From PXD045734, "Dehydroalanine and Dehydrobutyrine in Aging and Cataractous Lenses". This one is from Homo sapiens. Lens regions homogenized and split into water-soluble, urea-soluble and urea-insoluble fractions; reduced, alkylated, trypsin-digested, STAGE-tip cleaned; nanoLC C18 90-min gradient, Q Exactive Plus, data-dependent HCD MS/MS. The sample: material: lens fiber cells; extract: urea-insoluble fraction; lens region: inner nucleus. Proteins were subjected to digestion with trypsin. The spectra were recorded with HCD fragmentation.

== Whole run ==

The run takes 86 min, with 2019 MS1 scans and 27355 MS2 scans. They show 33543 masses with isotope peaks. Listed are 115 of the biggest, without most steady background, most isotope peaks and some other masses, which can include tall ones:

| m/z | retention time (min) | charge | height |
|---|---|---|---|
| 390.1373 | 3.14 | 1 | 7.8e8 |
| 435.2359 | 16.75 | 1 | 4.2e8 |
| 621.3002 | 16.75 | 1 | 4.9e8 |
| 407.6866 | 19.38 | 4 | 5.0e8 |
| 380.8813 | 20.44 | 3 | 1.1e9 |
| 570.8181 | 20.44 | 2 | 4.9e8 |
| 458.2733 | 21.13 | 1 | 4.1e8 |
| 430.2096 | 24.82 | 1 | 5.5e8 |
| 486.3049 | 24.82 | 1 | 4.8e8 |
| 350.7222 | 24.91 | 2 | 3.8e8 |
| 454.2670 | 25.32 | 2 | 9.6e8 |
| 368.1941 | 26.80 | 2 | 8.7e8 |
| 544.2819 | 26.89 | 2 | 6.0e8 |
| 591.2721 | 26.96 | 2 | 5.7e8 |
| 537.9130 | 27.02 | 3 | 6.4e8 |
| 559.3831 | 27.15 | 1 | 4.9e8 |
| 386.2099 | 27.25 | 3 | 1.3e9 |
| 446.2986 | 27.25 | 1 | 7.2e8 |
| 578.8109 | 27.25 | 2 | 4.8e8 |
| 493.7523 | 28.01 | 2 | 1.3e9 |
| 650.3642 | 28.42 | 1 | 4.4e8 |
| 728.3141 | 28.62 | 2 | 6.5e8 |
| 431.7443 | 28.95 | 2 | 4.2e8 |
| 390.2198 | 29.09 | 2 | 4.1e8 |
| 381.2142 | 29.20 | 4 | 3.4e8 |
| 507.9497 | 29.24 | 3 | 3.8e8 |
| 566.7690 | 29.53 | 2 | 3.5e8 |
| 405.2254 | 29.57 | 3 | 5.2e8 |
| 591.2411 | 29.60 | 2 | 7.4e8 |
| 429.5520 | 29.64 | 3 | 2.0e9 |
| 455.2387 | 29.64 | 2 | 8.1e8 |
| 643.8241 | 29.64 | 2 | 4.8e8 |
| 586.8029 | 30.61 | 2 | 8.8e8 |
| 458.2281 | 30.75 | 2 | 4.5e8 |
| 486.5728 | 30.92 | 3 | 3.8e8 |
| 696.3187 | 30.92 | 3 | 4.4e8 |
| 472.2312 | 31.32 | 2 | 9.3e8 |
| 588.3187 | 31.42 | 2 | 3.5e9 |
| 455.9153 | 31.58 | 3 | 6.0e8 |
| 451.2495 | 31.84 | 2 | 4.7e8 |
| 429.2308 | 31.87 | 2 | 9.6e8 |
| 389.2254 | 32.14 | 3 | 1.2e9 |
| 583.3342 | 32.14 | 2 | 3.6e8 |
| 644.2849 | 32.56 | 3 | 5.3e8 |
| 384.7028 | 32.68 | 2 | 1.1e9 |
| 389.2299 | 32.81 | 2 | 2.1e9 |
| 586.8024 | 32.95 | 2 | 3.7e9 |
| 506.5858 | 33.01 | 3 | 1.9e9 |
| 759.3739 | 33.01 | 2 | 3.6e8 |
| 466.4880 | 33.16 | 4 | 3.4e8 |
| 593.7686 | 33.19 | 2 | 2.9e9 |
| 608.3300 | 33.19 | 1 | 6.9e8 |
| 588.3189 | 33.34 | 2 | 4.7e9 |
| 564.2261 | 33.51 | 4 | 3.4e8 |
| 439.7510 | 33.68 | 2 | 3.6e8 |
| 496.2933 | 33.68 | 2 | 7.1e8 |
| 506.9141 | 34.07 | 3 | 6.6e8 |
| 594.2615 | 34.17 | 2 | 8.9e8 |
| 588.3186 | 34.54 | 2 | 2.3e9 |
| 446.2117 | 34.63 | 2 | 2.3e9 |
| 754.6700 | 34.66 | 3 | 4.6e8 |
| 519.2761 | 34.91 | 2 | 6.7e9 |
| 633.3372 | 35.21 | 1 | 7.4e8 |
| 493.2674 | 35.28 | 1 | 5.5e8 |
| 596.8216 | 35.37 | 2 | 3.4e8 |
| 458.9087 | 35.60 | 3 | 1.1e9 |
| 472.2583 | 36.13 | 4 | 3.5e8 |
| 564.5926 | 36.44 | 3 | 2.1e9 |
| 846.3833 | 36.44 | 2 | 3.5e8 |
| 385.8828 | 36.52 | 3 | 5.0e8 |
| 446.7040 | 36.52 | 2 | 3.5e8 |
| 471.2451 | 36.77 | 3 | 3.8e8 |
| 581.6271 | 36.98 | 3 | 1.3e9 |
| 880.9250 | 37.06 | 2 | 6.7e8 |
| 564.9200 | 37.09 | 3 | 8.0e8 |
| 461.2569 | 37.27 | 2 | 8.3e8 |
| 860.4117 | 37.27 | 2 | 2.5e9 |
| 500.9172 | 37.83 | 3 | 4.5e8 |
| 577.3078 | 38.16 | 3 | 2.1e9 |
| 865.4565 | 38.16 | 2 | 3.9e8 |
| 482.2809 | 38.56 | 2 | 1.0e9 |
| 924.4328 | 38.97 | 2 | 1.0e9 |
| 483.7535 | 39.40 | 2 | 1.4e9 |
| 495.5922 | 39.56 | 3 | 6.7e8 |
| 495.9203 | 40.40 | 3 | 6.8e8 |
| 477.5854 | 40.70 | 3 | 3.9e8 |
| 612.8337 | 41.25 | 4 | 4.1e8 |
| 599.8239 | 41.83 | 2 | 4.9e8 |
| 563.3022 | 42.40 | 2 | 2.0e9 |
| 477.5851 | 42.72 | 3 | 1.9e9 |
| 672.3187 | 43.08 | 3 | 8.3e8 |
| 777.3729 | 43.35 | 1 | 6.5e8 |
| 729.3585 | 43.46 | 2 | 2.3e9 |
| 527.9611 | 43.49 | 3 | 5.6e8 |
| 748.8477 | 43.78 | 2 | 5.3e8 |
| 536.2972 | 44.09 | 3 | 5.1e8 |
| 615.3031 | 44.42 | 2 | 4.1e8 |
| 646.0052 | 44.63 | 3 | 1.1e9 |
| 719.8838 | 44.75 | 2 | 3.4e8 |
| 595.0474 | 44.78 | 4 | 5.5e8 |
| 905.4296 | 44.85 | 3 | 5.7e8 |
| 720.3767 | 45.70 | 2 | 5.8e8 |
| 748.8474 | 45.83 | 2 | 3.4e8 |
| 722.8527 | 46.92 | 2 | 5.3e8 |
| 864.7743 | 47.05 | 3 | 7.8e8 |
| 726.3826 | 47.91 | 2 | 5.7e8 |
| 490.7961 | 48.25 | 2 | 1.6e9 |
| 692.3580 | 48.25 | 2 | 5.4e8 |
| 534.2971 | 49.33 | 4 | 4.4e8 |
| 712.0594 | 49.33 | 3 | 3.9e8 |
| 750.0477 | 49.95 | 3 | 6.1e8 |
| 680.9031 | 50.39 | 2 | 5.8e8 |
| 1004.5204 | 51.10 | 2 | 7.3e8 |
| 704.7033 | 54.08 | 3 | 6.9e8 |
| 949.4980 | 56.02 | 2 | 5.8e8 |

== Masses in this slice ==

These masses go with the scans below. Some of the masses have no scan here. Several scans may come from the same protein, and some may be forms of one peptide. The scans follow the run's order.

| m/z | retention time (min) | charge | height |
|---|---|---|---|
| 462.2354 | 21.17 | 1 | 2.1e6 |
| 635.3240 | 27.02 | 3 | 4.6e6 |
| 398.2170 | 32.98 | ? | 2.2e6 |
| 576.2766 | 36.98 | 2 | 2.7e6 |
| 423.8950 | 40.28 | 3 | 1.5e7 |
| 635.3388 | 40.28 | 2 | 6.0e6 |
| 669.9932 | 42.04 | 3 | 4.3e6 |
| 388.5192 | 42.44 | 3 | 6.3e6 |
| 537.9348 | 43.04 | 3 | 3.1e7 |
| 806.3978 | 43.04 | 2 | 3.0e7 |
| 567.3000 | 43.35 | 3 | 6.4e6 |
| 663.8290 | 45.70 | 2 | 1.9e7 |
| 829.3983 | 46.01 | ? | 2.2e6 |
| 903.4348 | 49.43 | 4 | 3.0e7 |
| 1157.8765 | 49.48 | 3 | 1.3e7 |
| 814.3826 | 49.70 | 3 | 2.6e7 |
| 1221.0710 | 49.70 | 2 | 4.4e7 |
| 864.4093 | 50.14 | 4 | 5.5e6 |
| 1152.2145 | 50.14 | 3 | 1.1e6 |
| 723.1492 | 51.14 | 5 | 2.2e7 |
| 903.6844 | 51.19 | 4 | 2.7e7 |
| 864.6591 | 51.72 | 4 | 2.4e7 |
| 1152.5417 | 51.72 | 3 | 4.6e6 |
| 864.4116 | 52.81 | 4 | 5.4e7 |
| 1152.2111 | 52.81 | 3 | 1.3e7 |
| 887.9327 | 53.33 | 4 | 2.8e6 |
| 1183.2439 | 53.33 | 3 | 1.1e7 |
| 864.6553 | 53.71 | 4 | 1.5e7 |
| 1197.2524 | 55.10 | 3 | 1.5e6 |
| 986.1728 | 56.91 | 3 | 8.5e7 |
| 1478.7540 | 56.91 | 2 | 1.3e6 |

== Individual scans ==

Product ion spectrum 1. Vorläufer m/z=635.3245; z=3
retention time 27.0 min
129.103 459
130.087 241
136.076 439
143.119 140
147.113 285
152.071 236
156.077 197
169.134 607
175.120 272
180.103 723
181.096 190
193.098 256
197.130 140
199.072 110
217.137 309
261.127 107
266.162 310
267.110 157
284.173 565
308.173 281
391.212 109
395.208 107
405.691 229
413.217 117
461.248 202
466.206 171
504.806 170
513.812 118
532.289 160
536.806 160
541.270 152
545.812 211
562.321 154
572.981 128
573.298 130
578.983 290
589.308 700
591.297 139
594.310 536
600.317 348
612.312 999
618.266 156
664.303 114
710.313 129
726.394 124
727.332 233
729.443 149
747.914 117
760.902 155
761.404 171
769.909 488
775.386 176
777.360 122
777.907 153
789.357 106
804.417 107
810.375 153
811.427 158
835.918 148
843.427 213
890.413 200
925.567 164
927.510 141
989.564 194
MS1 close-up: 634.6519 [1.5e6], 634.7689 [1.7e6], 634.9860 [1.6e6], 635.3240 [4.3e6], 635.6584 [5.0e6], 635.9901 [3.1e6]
Candidate sequences:
1) (cam)-LMSFRPIKM(ox)DAQEHK (prob. 0.60)
2) (cam)-LM(ox)SFRPIKMDAQEHK (prob. 0.10)
Protein: Beta-crystallin B1 (CRYBB1, P53674), if the peptide is right
Identified fragments, taking the likeliest candidate: 612.312 = y5; 589.308 = b9 2+; 284.173 = y2; 594.310 = y5-H2O; 129.103 = y1-H2O; 266.162 = y2-H2O; 147.113 = y1; 130.087 = y1-NH3; 727.332 = y6; 466.206 = int(AQEH); 810.375 = y7-CH4SO; 541.270 = y4; 143.119 = a1; 710.313 = y6-NH3; 413.217 = y3; 391.212 = int(SFR); 395.208 = b6 2+

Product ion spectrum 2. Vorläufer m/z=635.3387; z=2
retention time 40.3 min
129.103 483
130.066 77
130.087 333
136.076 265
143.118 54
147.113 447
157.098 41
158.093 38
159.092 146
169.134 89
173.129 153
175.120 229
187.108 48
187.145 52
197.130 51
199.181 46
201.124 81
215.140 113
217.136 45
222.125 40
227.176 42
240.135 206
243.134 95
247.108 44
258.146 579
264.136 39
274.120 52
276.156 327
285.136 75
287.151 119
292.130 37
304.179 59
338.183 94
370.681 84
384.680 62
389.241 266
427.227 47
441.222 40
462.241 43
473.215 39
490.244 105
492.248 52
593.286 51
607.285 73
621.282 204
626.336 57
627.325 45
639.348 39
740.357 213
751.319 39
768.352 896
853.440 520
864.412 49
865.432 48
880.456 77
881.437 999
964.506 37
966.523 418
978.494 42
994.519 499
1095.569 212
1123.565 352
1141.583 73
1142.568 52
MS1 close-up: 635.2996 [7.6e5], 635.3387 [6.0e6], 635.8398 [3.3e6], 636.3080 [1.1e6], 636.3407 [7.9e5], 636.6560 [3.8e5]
Candidate sequences:
1) FRGEMFILEK (prob. 0.99)
Protein: Beta-crystallin B1 (CRYBB1, P53674)
Identified fragments: 881.437 = b7; 768.352 = b6; 258.146 = y2-H2O; 853.440 = a7; 994.519 = b8; 129.103 = y1-H2O; 147.113 = y1; 966.523 = a8; 1123.565 = b9; 130.087 = y1-NH3; 276.156 = y2; 389.241 = y3; 740.357 = a6; 1095.569 = a9; 621.282 = b5; 287.151 = b2-NH3; 215.140 = int(LE-CO); 490.244 = b4; 243.134 = int(LE); 384.680 = b6 2+; 304.179 = b2; 626.336 = p-H2O 2+; 593.286 = a5; 864.412 = b7-NH3; 199.181 = int(IL-CO); 227.176 = int(IL); 441.222 = b7 2+; 473.215 = b4-NH3; 751.319 = b6-NH3

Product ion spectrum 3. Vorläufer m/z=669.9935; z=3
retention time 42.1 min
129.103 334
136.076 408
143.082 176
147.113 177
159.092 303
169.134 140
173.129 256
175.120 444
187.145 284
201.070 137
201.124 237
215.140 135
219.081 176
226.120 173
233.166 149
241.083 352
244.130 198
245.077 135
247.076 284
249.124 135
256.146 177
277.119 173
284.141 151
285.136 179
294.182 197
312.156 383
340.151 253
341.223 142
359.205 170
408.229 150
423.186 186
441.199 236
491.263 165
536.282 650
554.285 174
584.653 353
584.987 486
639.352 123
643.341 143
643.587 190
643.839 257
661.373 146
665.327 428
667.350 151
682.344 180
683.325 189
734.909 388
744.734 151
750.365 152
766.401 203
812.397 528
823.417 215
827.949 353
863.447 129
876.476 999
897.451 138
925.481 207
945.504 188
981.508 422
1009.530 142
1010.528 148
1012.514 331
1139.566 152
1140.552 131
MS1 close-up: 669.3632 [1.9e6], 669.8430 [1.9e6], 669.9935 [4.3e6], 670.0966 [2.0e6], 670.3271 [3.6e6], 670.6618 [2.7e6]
Candidate sequences:
1) MDAQEHK(carb)ISLFEGANFK (prob. 0.85)
Protein: Beta-crystallin B1 (CRYBB1, P53674)
Identified fragments: 536.282 = y5; 812.397 = y7; 665.327 = y6; 129.103 = y1-H2O; 1012.514 = y9; 247.076 = b2; 925.481 = y8; 294.182 = y2; 147.113 = y1; 219.081 = a2; 408.229 = y3

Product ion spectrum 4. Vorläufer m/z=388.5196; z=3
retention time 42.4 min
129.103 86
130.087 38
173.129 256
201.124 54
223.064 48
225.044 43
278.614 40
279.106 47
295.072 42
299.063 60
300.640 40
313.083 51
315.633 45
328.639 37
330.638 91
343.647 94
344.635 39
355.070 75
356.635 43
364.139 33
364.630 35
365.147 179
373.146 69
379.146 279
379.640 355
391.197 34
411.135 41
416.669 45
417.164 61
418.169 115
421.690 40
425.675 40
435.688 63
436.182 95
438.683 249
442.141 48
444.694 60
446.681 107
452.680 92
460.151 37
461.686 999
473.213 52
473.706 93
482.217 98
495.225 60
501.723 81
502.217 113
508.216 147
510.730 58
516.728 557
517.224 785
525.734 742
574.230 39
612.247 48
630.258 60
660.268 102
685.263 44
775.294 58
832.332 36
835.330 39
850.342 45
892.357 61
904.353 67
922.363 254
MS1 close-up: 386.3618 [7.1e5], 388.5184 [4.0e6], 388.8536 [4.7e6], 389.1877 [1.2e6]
Candidate sequences: unknown

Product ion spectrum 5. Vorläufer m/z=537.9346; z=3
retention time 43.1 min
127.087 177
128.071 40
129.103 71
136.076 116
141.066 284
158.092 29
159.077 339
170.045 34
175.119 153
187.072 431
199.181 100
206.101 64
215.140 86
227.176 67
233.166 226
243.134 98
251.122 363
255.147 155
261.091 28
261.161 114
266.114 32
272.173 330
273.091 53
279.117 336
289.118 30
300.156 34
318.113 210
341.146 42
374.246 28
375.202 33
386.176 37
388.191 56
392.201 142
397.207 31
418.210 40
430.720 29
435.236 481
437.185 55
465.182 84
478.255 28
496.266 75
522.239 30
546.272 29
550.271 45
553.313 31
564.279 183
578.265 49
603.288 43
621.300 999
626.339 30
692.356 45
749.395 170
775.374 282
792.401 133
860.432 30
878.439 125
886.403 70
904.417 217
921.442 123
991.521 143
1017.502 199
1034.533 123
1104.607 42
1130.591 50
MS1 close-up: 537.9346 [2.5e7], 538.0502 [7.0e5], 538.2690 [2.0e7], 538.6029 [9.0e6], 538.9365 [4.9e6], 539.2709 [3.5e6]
Candidate sequences:
1) GEMFILEK(carb)GEYPR (prob. 0.90)
Protein: Beta-crystallin B1 (CRYBB1, P53674)
Identified fragments: 621.300 = y5; 435.236 = y3; 187.072 = b2; 251.122 = int(MF-CO); 159.077 = a2; 279.117 = int(MF); 272.173 = y2; 775.374 = y6-NH3; 233.166 = int(FI-CO); 904.417 = y7-NH3; 318.113 = b3; 1017.502 = y8-NH3; 564.279 = y4; 255.147 = y2-NH3; 175.119 = y1; 392.201 = int(MFI); 792.401 = y6; 921.442 = y7; 1034.533 = y8; 136.076 = immonium Y; 261.161 = int(FI); 199.181 = int(IL-CO); 243.134 = int(LE); 215.140 = int(LE-CO); 465.182 = b4; 227.176 = int(IL); 388.191 = y6-NH3 2+; 437.185 = a4; 1130.591 = y9-NH3; 578.265 = b5; 550.271 = a5; 603.288 = y5-H2O; 418.210 = y3-NH3; 158.092 = y1-NH3; 546.272 = y4-H2O; 374.246 = int(FIL); 261.091 = int(EM)

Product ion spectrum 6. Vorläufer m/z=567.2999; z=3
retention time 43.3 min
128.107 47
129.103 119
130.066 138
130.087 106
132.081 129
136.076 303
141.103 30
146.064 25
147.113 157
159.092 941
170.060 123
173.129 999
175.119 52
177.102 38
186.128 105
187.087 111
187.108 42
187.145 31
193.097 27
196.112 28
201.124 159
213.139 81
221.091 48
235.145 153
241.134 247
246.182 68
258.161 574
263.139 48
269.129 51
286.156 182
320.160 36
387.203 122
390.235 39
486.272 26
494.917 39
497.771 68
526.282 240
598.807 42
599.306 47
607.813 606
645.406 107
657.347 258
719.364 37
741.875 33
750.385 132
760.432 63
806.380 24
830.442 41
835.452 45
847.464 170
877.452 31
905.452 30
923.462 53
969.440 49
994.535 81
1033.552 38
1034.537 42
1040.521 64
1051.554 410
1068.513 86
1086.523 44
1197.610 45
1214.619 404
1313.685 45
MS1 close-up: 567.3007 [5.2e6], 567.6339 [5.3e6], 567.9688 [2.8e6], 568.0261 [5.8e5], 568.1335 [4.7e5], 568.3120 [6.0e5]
Candidate sequences:
1) SLWVYGFSDRVGSVK (prob. 0.99)
Protein: Beta-crystallin B1 (CRYBB1, P53674)
Identified fragments: 173.129 = a2; 159.092 = immonium W; 607.813 = y11 2+; 258.161 = int(WV-CO); 1051.554 = y10; 1214.619 = y11; 136.076 = immonium Y; 657.347 = y12 2+; 526.282 = y10 2+; 286.156 = int(WV); 847.464 = y8; 201.124 = b2; 147.113 = y1; 235.145 = int(VY-CO); 750.385 = y13 2+; 387.203 = b3; 129.103 = y1-H2O; 645.406 = y6; 130.087 = y1-NH3; 994.535 = y9; 246.182 = y2; 497.771 = y9 2+; 760.432 = y7; 263.139 = int(VY); 221.091 = int(YG); 599.306 = y11-H2O 2+ isotope; 1313.685 = y12; 187.108 = y4-NH3 2+; 1034.537 = y10-NH3; 598.807 = y11-H2O 2+; 830.442 = y8-NH3; 390.235 = y4; 1033.552 = y10-H2O; 320.160 = int(VYG); 741.875 = y13-NH3 2+; 193.097 = int(YG-CO); 486.272 = b4

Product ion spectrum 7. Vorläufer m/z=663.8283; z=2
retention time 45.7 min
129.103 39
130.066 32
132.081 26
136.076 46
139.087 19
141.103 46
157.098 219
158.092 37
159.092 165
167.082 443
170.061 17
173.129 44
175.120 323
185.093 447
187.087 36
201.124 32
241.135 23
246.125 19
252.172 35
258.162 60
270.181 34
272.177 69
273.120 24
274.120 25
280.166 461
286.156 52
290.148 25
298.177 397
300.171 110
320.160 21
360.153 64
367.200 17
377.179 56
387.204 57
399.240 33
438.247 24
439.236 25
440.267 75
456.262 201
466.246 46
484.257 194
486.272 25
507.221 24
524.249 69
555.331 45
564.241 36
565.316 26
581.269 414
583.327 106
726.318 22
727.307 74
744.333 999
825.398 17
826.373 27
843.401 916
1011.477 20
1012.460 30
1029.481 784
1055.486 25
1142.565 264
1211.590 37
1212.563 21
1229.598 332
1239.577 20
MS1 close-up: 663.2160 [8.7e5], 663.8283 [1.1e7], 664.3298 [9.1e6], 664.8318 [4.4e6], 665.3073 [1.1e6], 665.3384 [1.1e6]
Candidate sequences:
1) PSLWVYGFSDR (prob. 0.99)
Protein: Beta-crystallin B1 (CRYBB1, P53674)
Identified fragments: 744.333 = y6; 843.401 = y7; 1029.481 = y8; 280.166 = b3-H2O; 185.093 = b2; 167.082 = b2-H2O; 581.269 = y5; 298.177 = b3; 1229.598 = y10; 175.120 = y1; 1142.565 = y9; 157.098 = a2; 456.262 = a4; 484.257 = b4; 159.092 = immonium W; 300.171 = int(LW); 583.327 = b5; 727.307 = y6-NH3; 272.177 = int(LW-CO); 524.249 = y4; 360.153 = y3-NH3; 258.162 = int(WV-CO); 387.204 = int(SLW); 377.179 = y3; 286.156 = int(WV); 466.246 = b4-H2O; 136.076 = immonium Y; 555.331 = a5; 173.129 = int(SL-CO); 158.092 = y1-NH3; 1211.590 = y10-H2O; 564.241 = y5-NH3; 270.181 = a3; 399.240 = int(LWV); 201.124 = int(SL); 1012.460 = y8-NH3; 826.373 = y7-NH3; 565.316 = b5-H2O; 290.148 = y2; 486.272 = int(SLWV); 507.221 = y4-NH3; 273.120 = y2-NH3; 726.318 = y6-H2O; 320.160 = int(VYG); 1212.563 = y10-NH3; 1011.477 = y8-H2O; 825.398 = y7-H2O

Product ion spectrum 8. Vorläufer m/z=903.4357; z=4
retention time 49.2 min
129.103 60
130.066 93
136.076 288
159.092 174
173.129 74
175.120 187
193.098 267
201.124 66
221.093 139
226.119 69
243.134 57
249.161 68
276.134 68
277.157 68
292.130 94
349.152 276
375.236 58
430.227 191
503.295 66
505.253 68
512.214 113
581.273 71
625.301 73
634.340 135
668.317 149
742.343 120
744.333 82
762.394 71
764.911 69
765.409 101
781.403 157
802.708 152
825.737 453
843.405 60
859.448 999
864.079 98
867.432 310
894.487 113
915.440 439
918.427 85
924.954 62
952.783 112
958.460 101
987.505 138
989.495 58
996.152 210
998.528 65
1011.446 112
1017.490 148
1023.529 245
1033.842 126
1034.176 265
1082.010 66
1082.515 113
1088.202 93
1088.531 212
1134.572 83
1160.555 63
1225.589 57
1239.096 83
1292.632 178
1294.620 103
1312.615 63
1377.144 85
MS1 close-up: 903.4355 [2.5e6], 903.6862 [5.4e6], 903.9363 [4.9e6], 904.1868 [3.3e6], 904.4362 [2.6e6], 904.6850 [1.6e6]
Candidate sequences:
1) GYQYLLEPGDFRHWNEWGAFQ(deam)PQMQSLRR (prob. 0.15)
2) GYQYLLEPGDFRHWN(deam)EWGAFQPQMQSLRR (prob. 0.15)
3) GYQYLLEPGDFRHWNEWGAFQPQ(deam)MQSLRR (prob. 0.05)
4) GYQYLLEPGDFRHWNEWGAFQPQMQ(deam)SLRR (prob. 0.05)
Protein: Beta-crystallin B1 (CRYBB1, P53674), if the peptide is right
Identified fragments, taking the likeliest candidate: 825.737 = y19 3+; 915.440 = y22 3+; 867.432 = b7; 136.076 = immonium Y; 349.152 = b3; 193.098 = a2; 1034.176 = y25 3+ isotope; 1088.531 = y26 3+ isotope; 996.152 = y24 3+; 175.120 = y1; 159.092 = immonium W; 221.093 = b2; 1033.842 = y25 3+; 512.214 = b4; 958.460 = y23 3+; 864.079 = y20 3+; 1088.202 = y26 3+; 625.301 = b5; 276.134 = int(GAF); 998.528 = y8-NH3; 924.954 = y15 2+

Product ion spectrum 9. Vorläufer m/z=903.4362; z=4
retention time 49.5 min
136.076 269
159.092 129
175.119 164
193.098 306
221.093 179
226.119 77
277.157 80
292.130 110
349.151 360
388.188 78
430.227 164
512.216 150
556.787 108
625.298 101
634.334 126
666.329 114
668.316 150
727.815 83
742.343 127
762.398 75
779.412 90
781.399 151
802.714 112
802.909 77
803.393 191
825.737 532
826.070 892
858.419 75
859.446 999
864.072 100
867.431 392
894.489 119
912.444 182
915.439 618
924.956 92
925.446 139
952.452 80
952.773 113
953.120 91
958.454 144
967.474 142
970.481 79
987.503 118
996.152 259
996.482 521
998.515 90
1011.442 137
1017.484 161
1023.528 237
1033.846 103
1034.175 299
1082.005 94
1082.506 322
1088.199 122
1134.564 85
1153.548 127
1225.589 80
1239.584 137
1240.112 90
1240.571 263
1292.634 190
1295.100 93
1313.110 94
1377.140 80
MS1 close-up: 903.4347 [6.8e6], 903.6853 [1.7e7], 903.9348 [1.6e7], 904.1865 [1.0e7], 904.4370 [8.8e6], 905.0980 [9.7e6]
Candidate sequences:
1) GYQYLLEPGDFRHWN(deam)EWGAFQPQMQSLRR (prob. 0.20)
2) GYQYLLEPGDFRHWNEWGAFQ(deam)PQMQSLRR (prob. 0.10)
Protein: Beta-crystallin B1 (CRYBB1, P53674), if the peptide is right
Identified fragments, taking the likeliest candidate: 826.070 = y19 3+ isotope; 915.439 = y22 3+; 825.737 = y19 3+; 996.482 = y24 3+ isotope; 867.431 = b7; 349.151 = b3; 193.098 = a2; 1034.175 = y25 3+ isotope; 136.076 = immonium Y; 996.152 = y24 3+; 221.093 = b2; 175.119 = y1; 512.216 = b4; 958.454 = y23 3+; 159.092 = immonium W; 1088.199 = y26 3+; 1033.846 = y25 3+; 625.298 = b5; 864.072 = y20 3+; 924.956 = y15 2+; 998.515 = y8-NH3; 802.909 = y13 2+; 858.419 = y14-H2O 2+

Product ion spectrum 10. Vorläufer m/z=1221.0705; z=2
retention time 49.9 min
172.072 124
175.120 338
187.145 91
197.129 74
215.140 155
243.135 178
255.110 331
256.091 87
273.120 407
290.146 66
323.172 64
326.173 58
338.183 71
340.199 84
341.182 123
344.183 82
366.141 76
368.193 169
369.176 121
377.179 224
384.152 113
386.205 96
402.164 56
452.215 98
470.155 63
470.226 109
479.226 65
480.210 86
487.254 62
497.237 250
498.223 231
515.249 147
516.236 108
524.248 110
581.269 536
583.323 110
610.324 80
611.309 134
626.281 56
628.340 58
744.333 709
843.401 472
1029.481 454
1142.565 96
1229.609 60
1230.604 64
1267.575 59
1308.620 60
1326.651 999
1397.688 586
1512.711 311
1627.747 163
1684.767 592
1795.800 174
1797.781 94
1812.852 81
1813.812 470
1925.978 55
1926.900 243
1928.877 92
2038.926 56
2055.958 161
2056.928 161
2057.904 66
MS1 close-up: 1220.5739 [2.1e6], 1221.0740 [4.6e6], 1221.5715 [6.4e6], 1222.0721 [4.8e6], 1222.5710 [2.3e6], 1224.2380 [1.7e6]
Relative to scan 7, the neutral mass is about 1114.48 Da heavier. Shared peaks include that scan's y3, y4, y5, y6, y7, y8, y9 and y10.
Candidate sequences:
1) GNTIEIQ(deam)GDDAPSLWVYGFSDR (prob. 0.99)
Protein: Beta-crystallin B1 (CRYBB1, P53674)
Identified fragments: 1326.651 = y11; 744.333 = y6; 1684.767 = y15; 1397.688 = y12; 581.269 = y5; 843.401 = y7; 1813.812 = y16; 1029.481 = y8; 273.120 = b3; 175.120 = y1; 255.110 = b3-H2O; 1512.711 = y13; 497.237 = b5-H2O; 1926.900 = y17; 498.223 = b5-NH3; 377.179 = y3; 243.135 = int(IE); 1795.800 = y16-H2O; 368.193 = b4-H2O; 1627.747 = y14; 215.140 = int(TI); 515.249 = b5; 611.309 = b6-NH3; 172.072 = b2; 369.176 = b4-NH3; 524.248 = y4; 583.323 = int(PSLWV); 386.205 = b4; 1142.565 = y9; 187.145 = int(TI-CO); 256.091 = b3-NH3; 344.183 = int(TIE); 610.324 = b6-H2O; 197.129 = int(TI-H2O); 290.146 = y2; 1230.604 = y10 isotope; 487.254 = a5; 1229.609 = y10; 326.173 = int(TIE-H2O); 2038.926 = y18-NH3

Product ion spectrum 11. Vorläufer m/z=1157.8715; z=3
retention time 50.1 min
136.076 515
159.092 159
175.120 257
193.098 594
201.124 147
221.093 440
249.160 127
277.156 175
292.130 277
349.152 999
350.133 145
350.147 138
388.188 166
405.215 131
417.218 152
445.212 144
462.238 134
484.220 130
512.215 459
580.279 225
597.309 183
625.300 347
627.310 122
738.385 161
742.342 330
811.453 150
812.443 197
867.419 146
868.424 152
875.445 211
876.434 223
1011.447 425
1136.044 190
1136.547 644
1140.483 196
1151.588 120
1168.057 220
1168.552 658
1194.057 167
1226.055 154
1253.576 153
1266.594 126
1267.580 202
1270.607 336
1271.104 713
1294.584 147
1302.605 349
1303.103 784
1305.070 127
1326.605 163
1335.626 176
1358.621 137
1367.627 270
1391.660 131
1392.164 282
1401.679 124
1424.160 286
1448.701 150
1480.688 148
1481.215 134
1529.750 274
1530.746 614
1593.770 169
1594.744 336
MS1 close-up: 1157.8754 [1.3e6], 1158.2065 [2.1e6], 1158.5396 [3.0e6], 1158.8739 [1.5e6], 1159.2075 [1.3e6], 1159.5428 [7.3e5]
Candidate sequences:
1) GYQYLLEPGDFRHWN(deam)EWGAFQ(deam)PQM(ox)QSLR (prob. 0.50)
2) GYQYLLEPGDFRHWN(deam)EWGAFQPQ(deam)M(ox)QSLR (prob. 0.20)
3) GYQYLLEPGDFRHWN(deam)EWGAFQPQM(ox)Q(deam)SLR (prob. 0.15)
Protein: Beta-crystallin B1 (CRYBB1, P53674), if the peptide is right
Identified fragments, taking the likeliest candidate: 349.152 = b3; 1303.103 = y21 2+; 1168.552 = y18 2+; 1136.547 = b10; 1530.746 = y13-CH4SO; 193.098 = a2; 136.076 = immonium Y; 512.215 = b4; 221.093 = b2; 625.300 = b5; 1594.744 = y13; 1424.160 = y23 2+; 1392.164 = y23-CH4SO 2+; 292.130 = int(YQ); 1367.627 = y22 2+; 175.120 = y1; 875.445 = y7; 597.309 = a5; 277.156 = int(YL); 1194.057 = y19-CH4SO 2+; 738.385 = b6; 159.092 = immonium W; 1226.055 = y19 2+; 868.424 = b7 isotope; 1448.701 = y24-CH4SO 2+; 1480.688 = y24 2+; 1294.584 = y21-NH3 2+; 201.124 = int(SL); 867.419 = b7; 445.212 = int(AFQ(deam)P); 1358.621 = y22-H2O 2+; 405.215 = int(QYL); 484.220 = a4; 249.160 = int(YL-CO)

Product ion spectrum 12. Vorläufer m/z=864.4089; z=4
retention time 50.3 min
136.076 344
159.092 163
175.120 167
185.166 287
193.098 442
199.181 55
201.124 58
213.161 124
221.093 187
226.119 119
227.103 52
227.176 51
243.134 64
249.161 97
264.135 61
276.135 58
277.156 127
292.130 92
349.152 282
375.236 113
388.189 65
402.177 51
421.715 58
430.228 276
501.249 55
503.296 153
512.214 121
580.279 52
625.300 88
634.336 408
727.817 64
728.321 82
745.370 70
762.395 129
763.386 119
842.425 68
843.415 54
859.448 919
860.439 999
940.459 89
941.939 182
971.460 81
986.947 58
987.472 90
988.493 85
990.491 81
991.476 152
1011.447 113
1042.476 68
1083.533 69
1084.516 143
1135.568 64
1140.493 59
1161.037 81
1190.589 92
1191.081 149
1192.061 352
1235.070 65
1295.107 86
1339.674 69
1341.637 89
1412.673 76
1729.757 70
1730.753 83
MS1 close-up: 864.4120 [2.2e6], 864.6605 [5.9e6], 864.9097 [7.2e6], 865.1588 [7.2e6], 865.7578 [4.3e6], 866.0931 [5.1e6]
Candidate sequences:
1) GYQYLLEPGDFRHWNEWGAFQ(deam)PQMQSLR (prob. 0.85)
Protein: Beta-crystallin B1 (CRYBB1, P53674)
Identified fragments: 859.448 = y7; 193.098 = a2; 634.336 = y5; 136.076 = immonium Y; 349.152 = b3; 430.228 = y7 2+; 221.093 = b2; 175.120 = y1; 159.092 = immonium W; 503.296 = y4; 762.395 = y6; 277.156 = int(YL); 512.214 = b4; 226.119 = int(PQ); 375.236 = y3; 249.161 = int(YL-CO); 292.130 = int(YQ); 625.300 = b5; 988.493 = y8; 971.460 = y8-NH3; 745.370 = y6-NH3; 842.425 = y7-NH3; 1135.568 = y9; 243.134 = int(LE); 264.135 = int(YQ-CO); 201.124 = int(SL); 276.135 = int(GAF); 421.715 = y7-NH3 2+; 199.181 = int(LL-CO); 227.103 = int(EP); 227.176 = int(LL)

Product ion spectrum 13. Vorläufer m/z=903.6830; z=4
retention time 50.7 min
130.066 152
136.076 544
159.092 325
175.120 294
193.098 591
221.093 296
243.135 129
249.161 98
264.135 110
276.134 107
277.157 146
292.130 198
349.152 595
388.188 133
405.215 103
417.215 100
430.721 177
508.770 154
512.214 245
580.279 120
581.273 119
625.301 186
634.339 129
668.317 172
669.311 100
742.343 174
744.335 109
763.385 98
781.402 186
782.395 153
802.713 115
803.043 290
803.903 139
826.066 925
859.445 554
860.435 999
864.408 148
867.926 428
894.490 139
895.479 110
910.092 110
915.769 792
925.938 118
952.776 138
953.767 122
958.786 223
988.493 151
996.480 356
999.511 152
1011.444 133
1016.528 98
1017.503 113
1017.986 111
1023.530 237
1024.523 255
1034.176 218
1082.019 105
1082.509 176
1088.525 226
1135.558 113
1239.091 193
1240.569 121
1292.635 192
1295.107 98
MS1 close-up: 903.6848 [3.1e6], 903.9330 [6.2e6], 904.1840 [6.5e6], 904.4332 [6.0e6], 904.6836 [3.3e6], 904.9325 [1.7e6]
Candidate sequences:
1) GYQYLLEPGDFRHWNEWGAFQPQ(deam)MQSLRR with an M+1 precursor (prob. 0.45)
2) GYQYLLEPGDFRHWN(deam)EWGAFQPQMQ(deam)SLRR (prob. 0.20)
3) GYQYLLEPGDFRHWN(deam)EWGAFQPQ(deam)MQSLRR (prob. 0.15)
Protein: Beta-crystallin B1 (CRYBB1, P53674), if the peptide is right
Identified fragments, taking the likeliest candidate: 349.152 = b3; 193.098 = a2; 136.076 = immonium Y; 867.926 = y14 2+; 159.092 = immonium W; 221.093 = b2; 175.120 = y1; 512.214 = b4; 625.301 = b5; 508.770 = y8 2+; 999.511 = y8-NH3; 1017.986 = y16 2+; 276.134 = int(GAF); 405.215 = int(QYL); 669.311 = b16 3+; 1016.528 = y8

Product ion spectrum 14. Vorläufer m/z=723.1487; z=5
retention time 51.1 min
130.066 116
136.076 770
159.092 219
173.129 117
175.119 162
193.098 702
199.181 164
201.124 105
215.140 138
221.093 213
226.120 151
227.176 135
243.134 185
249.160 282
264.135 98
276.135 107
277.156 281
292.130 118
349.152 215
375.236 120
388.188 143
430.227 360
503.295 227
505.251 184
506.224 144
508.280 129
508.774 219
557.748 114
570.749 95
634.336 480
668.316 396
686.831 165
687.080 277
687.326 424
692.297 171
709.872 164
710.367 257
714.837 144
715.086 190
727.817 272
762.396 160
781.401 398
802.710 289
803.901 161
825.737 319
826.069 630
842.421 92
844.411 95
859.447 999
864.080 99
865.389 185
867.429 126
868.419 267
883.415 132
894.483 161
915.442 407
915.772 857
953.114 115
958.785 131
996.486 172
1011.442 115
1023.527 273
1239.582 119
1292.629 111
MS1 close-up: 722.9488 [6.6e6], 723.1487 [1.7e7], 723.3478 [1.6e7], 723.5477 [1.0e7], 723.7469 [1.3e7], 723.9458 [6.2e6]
Candidate sequences:
1) GYQYLLEPGDFRHWNEWGAFQ(deam)PQMQSLRR with an M+1 precursor (prob. 0.30)
2) GYQYLLEPGDFRHWNEWGAFQPQ(deam)MQSLRR with an M+1 precursor (prob. 0.20)
3) GYQYLLEPGDFRHWNEWGAFQ(deam)PQ(deam)MQSLRR (prob. 0.10)
4) GYQYLLEPGDFRHWNEWGAFQ(deam)PQMQ(deam)SLRR (prob. 0.10)
Protein: Beta-crystallin B1 (CRYBB1, P53674), if the peptide is right
Identified fragments, taking the likeliest candidate: 915.772 = y22 3+ isotope; 136.076 = immonium Y; 193.098 = a2; 826.069 = y19 3+ isotope; 915.442 = y22 3+; 825.737 = y19 3+; 710.367 = y12 2+; 159.092 = immonium W; 349.152 = b3; 221.093 = b2; 175.119 = y1; 508.280 = y8 2+; 867.429 = b7; 276.135 = int(GAF); 864.080 = y20 3+

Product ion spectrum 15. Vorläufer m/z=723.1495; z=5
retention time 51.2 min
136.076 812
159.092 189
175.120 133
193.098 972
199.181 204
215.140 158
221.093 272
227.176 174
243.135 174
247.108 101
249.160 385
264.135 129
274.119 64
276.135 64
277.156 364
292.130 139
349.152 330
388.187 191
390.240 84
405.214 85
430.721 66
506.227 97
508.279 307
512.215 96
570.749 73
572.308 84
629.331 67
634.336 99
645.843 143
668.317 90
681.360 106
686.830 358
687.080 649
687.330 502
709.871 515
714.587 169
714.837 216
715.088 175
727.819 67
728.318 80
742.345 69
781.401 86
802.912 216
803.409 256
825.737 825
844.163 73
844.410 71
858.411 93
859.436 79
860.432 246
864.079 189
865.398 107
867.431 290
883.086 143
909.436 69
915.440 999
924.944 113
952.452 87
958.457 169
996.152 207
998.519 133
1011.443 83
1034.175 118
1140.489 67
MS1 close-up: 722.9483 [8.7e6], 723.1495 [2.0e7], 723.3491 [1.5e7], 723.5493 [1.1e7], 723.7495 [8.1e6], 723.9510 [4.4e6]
Candidate sequences:
1) GYQYLLEPGDFRHWN(deam)EWGAFQPQMQSLRR with an M+1 precursor (prob. 0.90)
Protein: Beta-crystallin B1 (CRYBB1, P53674)
Identified fragments: 915.440 = y22 3+; 193.098 = a2; 825.737 = y19 3+; 136.076 = immonium Y; 709.871 = y12 2+; 249.160 = int(YL-CO); 277.156 = int(YL); 349.152 = b3; 508.279 = y8 2+; 867.431 = b7; 221.093 = b2; 803.409 = y13 2+ isotope; 802.912 = y13 2+; 996.152 = y24 3+; 199.181 = int(LL-CO); 159.092 = immonium W; 864.079 = y20 3+; 227.176 = int(LL); 243.135 = int(LE); 958.457 = y23 3+; 215.140 = int(LE-CO); 645.843 = y10 2+; 883.086 = y21 3+; 292.130 = int(YQ); 175.120 = y1; 998.519 = y8-NH3; 264.135 = int(YQ-CO); 924.944 = y15 2+; 681.360 = y11 2+; 512.215 = b4; 405.214 = int(QYL); 390.240 = int(YLL); 572.308 = y9 2+; 276.135 = int(FQ)

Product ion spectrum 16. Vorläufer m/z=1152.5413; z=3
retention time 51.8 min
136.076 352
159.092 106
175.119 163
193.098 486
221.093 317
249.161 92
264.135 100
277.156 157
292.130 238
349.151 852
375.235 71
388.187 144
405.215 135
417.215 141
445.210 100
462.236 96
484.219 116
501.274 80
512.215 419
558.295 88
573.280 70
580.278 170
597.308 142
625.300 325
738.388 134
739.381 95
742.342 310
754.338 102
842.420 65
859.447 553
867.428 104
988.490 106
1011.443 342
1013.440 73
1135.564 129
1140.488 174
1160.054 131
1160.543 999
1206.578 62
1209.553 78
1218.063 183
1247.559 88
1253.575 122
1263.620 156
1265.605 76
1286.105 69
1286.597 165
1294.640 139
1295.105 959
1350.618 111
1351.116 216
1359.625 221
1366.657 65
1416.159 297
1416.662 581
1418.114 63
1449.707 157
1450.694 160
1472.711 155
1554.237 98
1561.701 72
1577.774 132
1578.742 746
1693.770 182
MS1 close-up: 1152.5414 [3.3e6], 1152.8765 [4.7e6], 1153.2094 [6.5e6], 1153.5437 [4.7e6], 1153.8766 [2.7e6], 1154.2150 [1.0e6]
Compared with scan 12, the neutral mass is about 1.00 Da heavier. Recurring here: scan 12's b3, b4, b5, y1, y3, y7, y8 and y9.
Candidate sequences:
1) GYQYLLEPGDFRHWN(deam)EWGAFQ(deam)PQMQSLR (prob. 0.98)
Protein: Beta-crystallin B1 (CRYBB1, P53674)
Identified fragments: 1160.543 = y18 2+; 1295.105 = y21 2+; 349.151 = b3; 1578.742 = y13; 1416.662 = y23 2+ isotope; 859.447 = y7; 193.098 = a2; 512.215 = b4; 136.076 = immonium Y; 625.300 = b5; 221.093 = b2; 1416.159 = y23 2+; 292.130 = int(YQ); 1359.625 = y22 2+; 1351.116 = y22-NH3 2+; 1218.063 = y19 2+; 1693.770 = y14; 1286.597 = y21-NH3 2+; 175.119 = y1; 1449.707 = y12; 277.156 = int(YL); 1263.620 = y11; 1472.711 = y24 2+; 597.308 = a5; 405.215 = int(QYL); 738.388 = b6; 1135.564 = y9; 484.219 = a4; 1350.618 = y22-H2O 2+; 159.092 = immonium W; 988.490 = y8; 867.428 = b7; 264.135 = int(YQ-CO); 445.210 = int(AFQ(deam)P); 1554.237 = y25 2+; 249.161 = int(YL-CO); 1209.553 = y19-NH3 2+; 1561.701 = y13-NH3; 375.235 = y3; 573.280 = int(PGDFR); 1286.105 = y21-H2O 2+; 842.420 = y7-NH3

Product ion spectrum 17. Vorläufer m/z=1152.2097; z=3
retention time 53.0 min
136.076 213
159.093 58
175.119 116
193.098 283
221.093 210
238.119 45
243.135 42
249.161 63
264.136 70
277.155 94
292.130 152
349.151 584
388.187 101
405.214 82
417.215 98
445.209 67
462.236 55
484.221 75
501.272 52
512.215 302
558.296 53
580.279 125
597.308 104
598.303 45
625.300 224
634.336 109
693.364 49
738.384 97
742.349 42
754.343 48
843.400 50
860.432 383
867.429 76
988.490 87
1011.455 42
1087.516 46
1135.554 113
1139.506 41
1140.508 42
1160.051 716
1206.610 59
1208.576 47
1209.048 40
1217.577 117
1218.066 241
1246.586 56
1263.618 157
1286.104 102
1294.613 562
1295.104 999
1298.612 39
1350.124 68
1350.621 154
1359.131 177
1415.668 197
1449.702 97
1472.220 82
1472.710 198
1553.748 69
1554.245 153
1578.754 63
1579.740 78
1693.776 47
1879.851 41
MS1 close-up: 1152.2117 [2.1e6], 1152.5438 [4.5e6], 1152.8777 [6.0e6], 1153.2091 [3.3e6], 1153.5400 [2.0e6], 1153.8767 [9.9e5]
The same neutral mass as scan 12, in a different charge state, but 3 min later. A modification may sit on another residue here, which would move the fragments between the two sites. The peaks in common include that scan's b2, b3, b4, b5, y1, y5, y8 and y9.
Candidate sequences:
1) GYQYLLEPGDFRHWNEWGAFQPQ(deam)MQSLR (prob. 0.90)
2) GYQYLLEPGDFRHWNEWGAFQPQMQ(deam)SLR (prob. 0.05)
Protein: Beta-crystallin B1 (CRYBB1, P53674)
Identified fragments, taking the likeliest candidate: 1295.104 = y21 2+ isotope; 1160.051 = y18 2+; 349.151 = b3; 1294.613 = y21 2+; 860.432 = y7; 512.215 = b4; 193.098 = a2; 625.300 = b5; 136.076 = immonium Y; 221.093 = b2; 1472.710 = y24 2+ isotope; 1415.668 = y23 2+; 1359.131 = y22 2+; 1263.618 = y11; 1350.621 = y22-NH3 2+; 1554.245 = y25 2+ isotope; 292.130 = int(YQ); 175.119 = y1; 1135.554 = y9; 634.336 = y5; 597.308 = a5; 738.384 = b6; 1449.702 = y12; 277.155 = int(YL); 988.490 = y8; 405.214 = int(QYL); 1472.220 = y24 2+; 867.429 = b7; 484.221 = a4; 264.136 = int(YQ-CO); 1553.748 = y25 2+; 1350.124 = y22-H2O 2+; 249.161 = int(YL-CO); 1578.754 = y13; 159.093 = immonium W; 1246.586 = y11-NH3; 843.400 = y7-NH3; 243.135 = int(LE); 1209.048 = y19-NH3 2+

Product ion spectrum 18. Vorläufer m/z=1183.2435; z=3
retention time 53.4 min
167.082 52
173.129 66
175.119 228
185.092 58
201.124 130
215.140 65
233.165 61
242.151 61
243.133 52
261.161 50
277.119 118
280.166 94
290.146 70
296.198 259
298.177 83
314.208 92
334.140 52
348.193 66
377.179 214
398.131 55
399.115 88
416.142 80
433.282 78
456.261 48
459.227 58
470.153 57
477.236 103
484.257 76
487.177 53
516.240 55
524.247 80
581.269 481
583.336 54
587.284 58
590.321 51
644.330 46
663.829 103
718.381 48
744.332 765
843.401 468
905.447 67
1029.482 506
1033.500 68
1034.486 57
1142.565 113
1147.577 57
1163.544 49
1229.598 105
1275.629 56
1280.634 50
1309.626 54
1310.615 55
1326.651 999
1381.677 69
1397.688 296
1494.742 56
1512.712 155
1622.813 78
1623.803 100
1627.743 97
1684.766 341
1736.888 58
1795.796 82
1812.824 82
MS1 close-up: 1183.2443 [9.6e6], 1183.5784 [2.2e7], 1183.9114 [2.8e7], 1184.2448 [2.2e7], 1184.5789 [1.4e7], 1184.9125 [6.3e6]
Candidate sequences:
1) ISLFEGAN(deam)FKGNTIEIQGDDAPSLWVYGFSDR (prob. 0.45)
2) ISLFEGANFKGN(deam)TIEIQGDDAPSLWVYGFSDR (prob. 0.30)
Protein: Beta-crystallin B1 (CRYBB1, P53674), if the peptide is right
Identified fragments, taking the likeliest candidate: 1326.651 = y11; 744.332 = y6; 1029.482 = y8; 581.269 = y5; 843.401 = y7; 1684.766 = y15; 1397.688 = y12; 296.198 = b3-H2O; 175.119 = y1; 377.179 = y3; 1512.712 = y13; 201.124 = b2; 277.119 = int(FE); 1142.565 = y9; 1229.598 = y10; 663.829 = y11 2+; 477.236 = int(SLFE); 1623.803 = b15 isotope; 1627.743 = y14; 280.166 = int(PSL-H2O); 314.208 = b3; 298.177 = int(PSL); 1795.796 = y16-NH3; 1812.824 = y16; 416.142 = int(QGDD); 524.247 = y4; 1622.813 = b15; 484.257 = int(PSLW); 290.146 = y2; 348.193 = int(SLF); 173.129 = a2; 215.140 = int(TI); 233.165 = int(LF-CO); 242.151 = int(IQ); 185.092 = int(PS); 1147.577 = b11-H2O; 1275.629 = y23-H2O 2+; 1309.626 = y11-NH3; 334.140 = int(FEG); 243.133 = int(IE); 167.082 = int(PS-H2O); 590.321 = b5; 261.161 = int(LF); 718.381 = b7

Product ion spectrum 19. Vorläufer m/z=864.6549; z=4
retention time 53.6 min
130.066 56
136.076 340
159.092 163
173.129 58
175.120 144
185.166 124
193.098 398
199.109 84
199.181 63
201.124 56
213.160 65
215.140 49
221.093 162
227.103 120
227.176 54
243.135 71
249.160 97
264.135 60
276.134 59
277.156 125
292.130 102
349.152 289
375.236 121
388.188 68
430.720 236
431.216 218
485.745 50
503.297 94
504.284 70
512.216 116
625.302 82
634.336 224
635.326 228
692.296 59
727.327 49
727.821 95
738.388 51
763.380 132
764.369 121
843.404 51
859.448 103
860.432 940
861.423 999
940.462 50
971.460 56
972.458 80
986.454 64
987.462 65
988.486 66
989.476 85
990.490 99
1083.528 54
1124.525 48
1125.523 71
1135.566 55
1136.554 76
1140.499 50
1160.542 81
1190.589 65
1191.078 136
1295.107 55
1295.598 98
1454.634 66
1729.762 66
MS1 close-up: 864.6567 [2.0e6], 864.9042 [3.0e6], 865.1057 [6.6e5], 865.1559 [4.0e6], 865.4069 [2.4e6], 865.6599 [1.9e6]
The same neutral mass as scan 16, in a different charge state, but 2 min later. A modification may sit on another residue here, which would move the fragments between the two sites. Recurring here: that scan's b5, b6, y1, y3, y8, y9, y18 2+ and y21 2+.
Candidate sequences:
1) GYQYLLEPGDFRHWN(deam)EWGAFQPQ(deam)MQSLR (prob. 0.50)
2) GYQYLLEPGDFRHWNEWGAFQ(deam)PQ(deam)MQSLR (prob. 0.15)
3) GYQYLLEPGDFRHWN(deam)EWGAFQPQMQ(deam)SLR (prob. 0.15)
4) GYQYLLEPGDFRHWNEWGAFQ(deam)PQMQ(deam)SLR (prob. 0.05)
Protein: Beta-crystallin B1 (CRYBB1, P53674)
Identified fragments, taking the likeliest candidate: 860.432 = y7; 193.098 = a2; 136.076 = immonium Y; 349.152 = b3; 430.720 = y7 2+; 634.336 = y5; 159.092 = immonium W; 221.093 = b2; 175.120 = y1; 763.380 = y6; 277.156 = int(YL); 375.236 = y3; 227.103 = int(EP); 512.216 = b4; 292.130 = int(YQ); 1295.598 = y21 2+ isotope; 249.160 = int(YL-CO); 503.297 = y4; 199.109 = int(EP-CO); 625.302 = b5; 1160.542 = y18 2+; 243.135 = int(LE); 988.486 = y8; 199.181 = int(LL-CO); 264.135 = int(YQ-CO); 276.134 = int(FQ); 173.129 = int(SL-CO); 971.460 = y8-NH3; 201.124 = int(SL); 1295.107 = y21 2+; 1135.566 = y9; 227.176 = int(LL); 738.388 = b6; 843.404 = y7-NH3; 485.745 = y8-H2O 2+; 215.140 = int(LE-CO)

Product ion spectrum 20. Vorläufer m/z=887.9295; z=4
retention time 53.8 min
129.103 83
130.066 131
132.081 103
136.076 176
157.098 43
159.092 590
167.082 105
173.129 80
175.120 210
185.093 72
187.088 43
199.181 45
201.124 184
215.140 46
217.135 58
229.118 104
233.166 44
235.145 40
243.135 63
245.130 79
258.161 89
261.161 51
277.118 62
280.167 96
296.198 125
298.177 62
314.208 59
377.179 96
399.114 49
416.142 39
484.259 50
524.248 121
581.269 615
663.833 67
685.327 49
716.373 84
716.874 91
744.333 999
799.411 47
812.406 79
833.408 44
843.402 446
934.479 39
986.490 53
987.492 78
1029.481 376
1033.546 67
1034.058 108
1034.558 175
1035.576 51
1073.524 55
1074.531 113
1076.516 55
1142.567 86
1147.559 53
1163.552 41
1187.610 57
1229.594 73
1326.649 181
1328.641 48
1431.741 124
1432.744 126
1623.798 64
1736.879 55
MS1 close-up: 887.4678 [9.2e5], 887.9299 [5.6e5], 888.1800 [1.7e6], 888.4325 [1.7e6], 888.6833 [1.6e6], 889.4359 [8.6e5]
Compared with scan 10, the neutral mass is about 1107.56 Da heavier. Shared peaks include scan 10's y4, y5, y6, y7, y8, y9, y10 and y11.
Candidate sequences:
1) ISLFEGAN(deam)FKGN(deam)TIEIQGDDAPSLWVYGFSDR (prob. 0.90)
Protein: Beta-crystallin B1 (CRYBB1, P53674)
Identified fragments: 744.333 = y6; 581.269 = y5; 159.092 = immonium W; 843.402 = y7; 1029.481 = y8; 175.120 = y1; 201.124 = b2; 1326.649 = y11; 136.076 = immonium Y; 296.198 = b3-H2O; 524.248 = y4; 167.082 = int(PS-H2O); 280.167 = int(PSL-H2O); 377.179 = y3; 1142.567 = y9; 173.129 = a2; 812.406 = b15 2+; 1229.594 = y10; 185.093 = int(PS); 663.833 = y11 2+; 1623.798 = b15; 243.135 = int(IE); 277.118 = int(FE); 298.177 = int(PSL); 314.208 = b3; 1736.879 = b16; 1076.516 = b20 2+; 261.161 = int(LF); 484.259 = int(PSLW); 215.140 = int(TI); 833.408 = b8; 233.166 = int(LF-CO); 157.098 = int(PS-CO); 416.142 = int(QGDD)

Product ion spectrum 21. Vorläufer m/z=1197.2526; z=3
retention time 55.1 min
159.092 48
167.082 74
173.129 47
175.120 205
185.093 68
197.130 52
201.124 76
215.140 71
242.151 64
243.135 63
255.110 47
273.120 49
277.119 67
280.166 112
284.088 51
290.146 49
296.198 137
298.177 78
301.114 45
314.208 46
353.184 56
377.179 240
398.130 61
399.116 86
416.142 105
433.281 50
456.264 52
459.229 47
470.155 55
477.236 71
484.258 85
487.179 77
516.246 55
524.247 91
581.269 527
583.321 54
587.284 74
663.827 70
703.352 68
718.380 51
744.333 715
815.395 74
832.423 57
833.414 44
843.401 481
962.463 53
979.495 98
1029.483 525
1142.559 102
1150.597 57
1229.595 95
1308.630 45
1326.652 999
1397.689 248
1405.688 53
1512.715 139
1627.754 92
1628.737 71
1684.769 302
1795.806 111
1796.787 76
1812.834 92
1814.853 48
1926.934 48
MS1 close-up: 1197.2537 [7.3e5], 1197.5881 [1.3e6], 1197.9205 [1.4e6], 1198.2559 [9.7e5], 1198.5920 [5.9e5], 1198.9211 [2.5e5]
Candidate sequences: none found

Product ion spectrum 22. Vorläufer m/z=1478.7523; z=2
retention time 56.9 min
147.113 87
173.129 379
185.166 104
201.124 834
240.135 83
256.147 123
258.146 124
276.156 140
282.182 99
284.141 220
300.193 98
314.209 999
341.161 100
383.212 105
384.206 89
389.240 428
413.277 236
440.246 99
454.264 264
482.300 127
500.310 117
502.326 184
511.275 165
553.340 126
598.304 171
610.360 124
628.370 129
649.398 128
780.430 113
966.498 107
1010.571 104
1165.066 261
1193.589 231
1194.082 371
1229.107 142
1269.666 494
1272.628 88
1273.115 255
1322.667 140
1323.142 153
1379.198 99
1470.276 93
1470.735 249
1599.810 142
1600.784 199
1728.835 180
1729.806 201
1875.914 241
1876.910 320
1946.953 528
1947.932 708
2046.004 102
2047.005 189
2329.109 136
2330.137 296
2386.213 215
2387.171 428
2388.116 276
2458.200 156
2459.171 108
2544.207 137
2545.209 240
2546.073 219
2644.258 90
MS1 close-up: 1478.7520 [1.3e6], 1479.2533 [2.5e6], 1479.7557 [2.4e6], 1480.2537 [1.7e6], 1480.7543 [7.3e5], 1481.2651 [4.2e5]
Compared with scan 2, this peptide measures about 1686.83 Da heavier. Recurring here: that scan's y1, y2 and y3.
Candidate sequences:
1) SIIVSAGPWVAFEQ(deam)SNFRGEMFILEK (prob. 0.65)
2) SIIVSAGPWVAFEQSN(deam)FRGEMFILEK (prob. 0.35)
Protein: Beta-crystallin B1 (CRYBB1, P53674)
Identified fragments, taking the likeliest candidate: 314.209 = b3; 201.124 = b2; 1946.953 = y16; 1269.666 = y10; 389.240 = y3; 173.129 = a2; 1194.082 = y20 2+ isotope; 1876.910 = y15 isotope; 1165.066 = y19 2+; 1470.735 = y12; 1875.914 = y15; 2545.209 = y22 isotope; 413.277 = b4; 1193.589 = y20 2+; 284.141 = int(PW); 2047.005 = y17 isotope; 502.326 = y4; 1728.835 = y14; 1229.107 = y21 2+; 1599.810 = y13; 276.156 = y2; 2544.207 = y22; 2329.109 = y19; 628.370 = b7; 649.398 = y5; 482.300 = b5-H2O; 553.340 = b6-H2O; 258.146 = y2-H2O; 610.360 = b7-H2O; 256.147 = int(PW-CO); 500.310 = b5; 780.430 = y6; 966.498 = y8; 383.212 = int(PWV); 1010.571 = b10; 2046.004 = y17; 341.161 = int(GPW); 282.182 = int(IVS-H2O); 300.193 = int(IVS); 1272.628 = y22 2+; 147.113 = y1

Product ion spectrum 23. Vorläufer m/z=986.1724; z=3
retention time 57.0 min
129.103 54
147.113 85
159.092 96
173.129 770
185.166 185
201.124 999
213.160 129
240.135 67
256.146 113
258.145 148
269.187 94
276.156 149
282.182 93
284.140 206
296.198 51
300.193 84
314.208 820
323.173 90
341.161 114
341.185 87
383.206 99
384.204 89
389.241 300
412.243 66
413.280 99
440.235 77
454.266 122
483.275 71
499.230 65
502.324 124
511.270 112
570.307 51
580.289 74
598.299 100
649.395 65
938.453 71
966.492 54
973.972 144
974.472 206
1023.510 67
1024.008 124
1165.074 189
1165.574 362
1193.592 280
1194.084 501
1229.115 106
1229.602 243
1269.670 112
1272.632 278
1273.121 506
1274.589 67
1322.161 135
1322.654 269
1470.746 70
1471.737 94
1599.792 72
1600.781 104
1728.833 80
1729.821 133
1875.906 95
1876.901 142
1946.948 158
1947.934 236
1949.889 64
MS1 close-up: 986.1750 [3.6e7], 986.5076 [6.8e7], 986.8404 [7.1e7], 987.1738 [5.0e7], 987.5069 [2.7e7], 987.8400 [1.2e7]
Candidate sequences:
1) SIIVSAGPWVAFEQ(deam)SNFRGEMFILEK (prob. 0.50)
2) SIIVSAGPWVAFEQSN(deam)FRGEMFILEK (prob. 0.50)
Protein: Beta-crystallin B1 (CRYBB1, P53674)
Identified fragments, taking the likeliest candidate: 201.124 = b2; 314.208 = b3; 173.129 = a2; 1194.084 = y20 2+ isotope; 1165.574 = y19 2+ isotope; 389.241 = y3; 1193.592 = y20 2+; 1322.654 = y23 2+ isotope; 284.140 = int(PW); 974.472 = y16 2+ isotope; 1165.074 = y19 2+; 185.166 = int(IV-CO); 1946.948 = y16; 276.156 = y2; 258.145 = y2-H2O; 973.972 = y16 2+; 1876.901 = y15 isotope; 1322.161 = y23 2+; 1729.821 = y14 isotope; 213.160 = int(IV); 1024.008 = y17 2+ isotope; 502.324 = y4; 341.161 = int(GPW); 256.146 = int(PW-CO); 1269.670 = y10; 413.280 = b4; 159.092 = immonium W; 1875.906 = y15; 1471.737 = y12 isotope; 282.182 = int(IVS-H2O); 147.113 = y1; 300.193 = int(IVS); 1728.833 = y14; 1599.792 = y13; 938.453 = y15 2+; 1470.746 = y12; 1023.510 = y17 2+; 649.395 = y5; 966.492 = y8; 129.103 = y1-H2O; 296.198 = b3-H2O

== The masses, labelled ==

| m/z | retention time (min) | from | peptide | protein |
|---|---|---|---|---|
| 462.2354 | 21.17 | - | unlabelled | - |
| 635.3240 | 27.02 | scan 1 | (cam)-LMSFRPIKM(ox)DAQEHK (uncertain) | CRYBB1, if the peptide is right |
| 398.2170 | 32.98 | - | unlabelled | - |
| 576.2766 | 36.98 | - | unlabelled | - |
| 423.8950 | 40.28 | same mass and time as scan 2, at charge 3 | FRGEMFILEK | CRYBB1 |
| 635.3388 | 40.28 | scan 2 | FRGEMFILEK | CRYBB1 |
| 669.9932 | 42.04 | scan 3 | MDAQEHK(carb)ISLFEGANFK | CRYBB1 |
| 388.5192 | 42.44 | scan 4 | unlabelled | - |
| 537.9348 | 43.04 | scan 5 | GEMFILEK(carb)GEYPR | CRYBB1 |
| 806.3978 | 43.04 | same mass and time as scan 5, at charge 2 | GEMFILEK(carb)GEYPR | CRYBB1 |
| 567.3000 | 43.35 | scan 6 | SLWVYGFSDRVGSVK | CRYBB1 |
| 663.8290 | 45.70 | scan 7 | PSLWVYGFSDR | CRYBB1 |
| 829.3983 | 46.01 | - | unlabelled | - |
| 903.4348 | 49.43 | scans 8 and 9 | GYQYLLEPGDFRHWN(deam)EWGAFQPQMQSLRR (only a guess) | CRYBB1, if the peptide is right |
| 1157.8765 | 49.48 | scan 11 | GYQYLLEPGDFRHWN(deam)EWGAFQ(deam)PQM(ox)QSLR (only a guess) | CRYBB1, if the peptide is right |
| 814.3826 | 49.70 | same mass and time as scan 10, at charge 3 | GNTIEIQ(deam)GDDAPSLWVYGFSDR | CRYBB1 |
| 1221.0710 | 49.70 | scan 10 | GNTIEIQ(deam)GDDAPSLWVYGFSDR | CRYBB1 |
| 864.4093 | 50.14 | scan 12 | GYQYLLEPGDFRHWNEWGAFQ(deam)PQMQSLR | CRYBB1 |
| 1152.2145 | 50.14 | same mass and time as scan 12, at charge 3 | GYQYLLEPGDFRHWNEWGAFQ(deam)PQMQSLR | CRYBB1 |
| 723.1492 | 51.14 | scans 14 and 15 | GYQYLLEPGDFRHWN(deam)EWGAFQPQMQSLRR with an M+1 precursor | CRYBB1 |
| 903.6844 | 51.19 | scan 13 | GYQYLLEPGDFRHWNEWGAFQPQ(deam)MQSLRR with an M+1 precursor (only a guess) | CRYBB1, if the peptide is right |
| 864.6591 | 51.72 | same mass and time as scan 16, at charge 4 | GYQYLLEPGDFRHWN(deam)EWGAFQ(deam)PQMQSLR | CRYBB1 |
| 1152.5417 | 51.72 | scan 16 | GYQYLLEPGDFRHWN(deam)EWGAFQ(deam)PQMQSLR | CRYBB1 |
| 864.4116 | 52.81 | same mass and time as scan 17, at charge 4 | GYQYLLEPGDFRHWNEWGAFQPQ(deam)MQSLR (site uncertain) | CRYBB1 |
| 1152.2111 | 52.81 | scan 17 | GYQYLLEPGDFRHWNEWGAFQPQ(deam)MQSLR (site uncertain) | CRYBB1 |
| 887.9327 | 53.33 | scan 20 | ISLFEGAN(deam)FKGN(deam)TIEIQGDDAPSLWVYGFSDR | CRYBB1 |
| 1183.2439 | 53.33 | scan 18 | ISLFEGAN(deam)FKGNTIEIQGDDAPSLWVYGFSDR (only a guess) | CRYBB1, if the peptide is right |
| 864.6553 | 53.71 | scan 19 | GYQYLLEPGDFRHWN(deam)EWGAFQPQ(deam)MQSLR (site uncertain) | CRYBB1 |
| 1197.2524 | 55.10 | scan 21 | unlabelled | - |
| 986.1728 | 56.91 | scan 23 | SIIVSAGPWVAFEQ(deam)SNFRGEMFILEK (site uncertain) | CRYBB1 |
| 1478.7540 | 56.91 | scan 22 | SIIVSAGPWVAFEQ(deam)SNFRGEMFILEK (site uncertain) | CRYBB1 |

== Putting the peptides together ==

- Scans 2, 3, 5, 6, 7, 10, 12, 15, 16, 17, 19, 20, 22 and 23: 10 peptides of Beta-crystallin B1 (CRYBB1, P53674). These scans cover residues 93-123, 144-187 and 203-231 of its 252 residues. Scans 1, 8, 9, 11, 13, 14 and 18 may belong here too.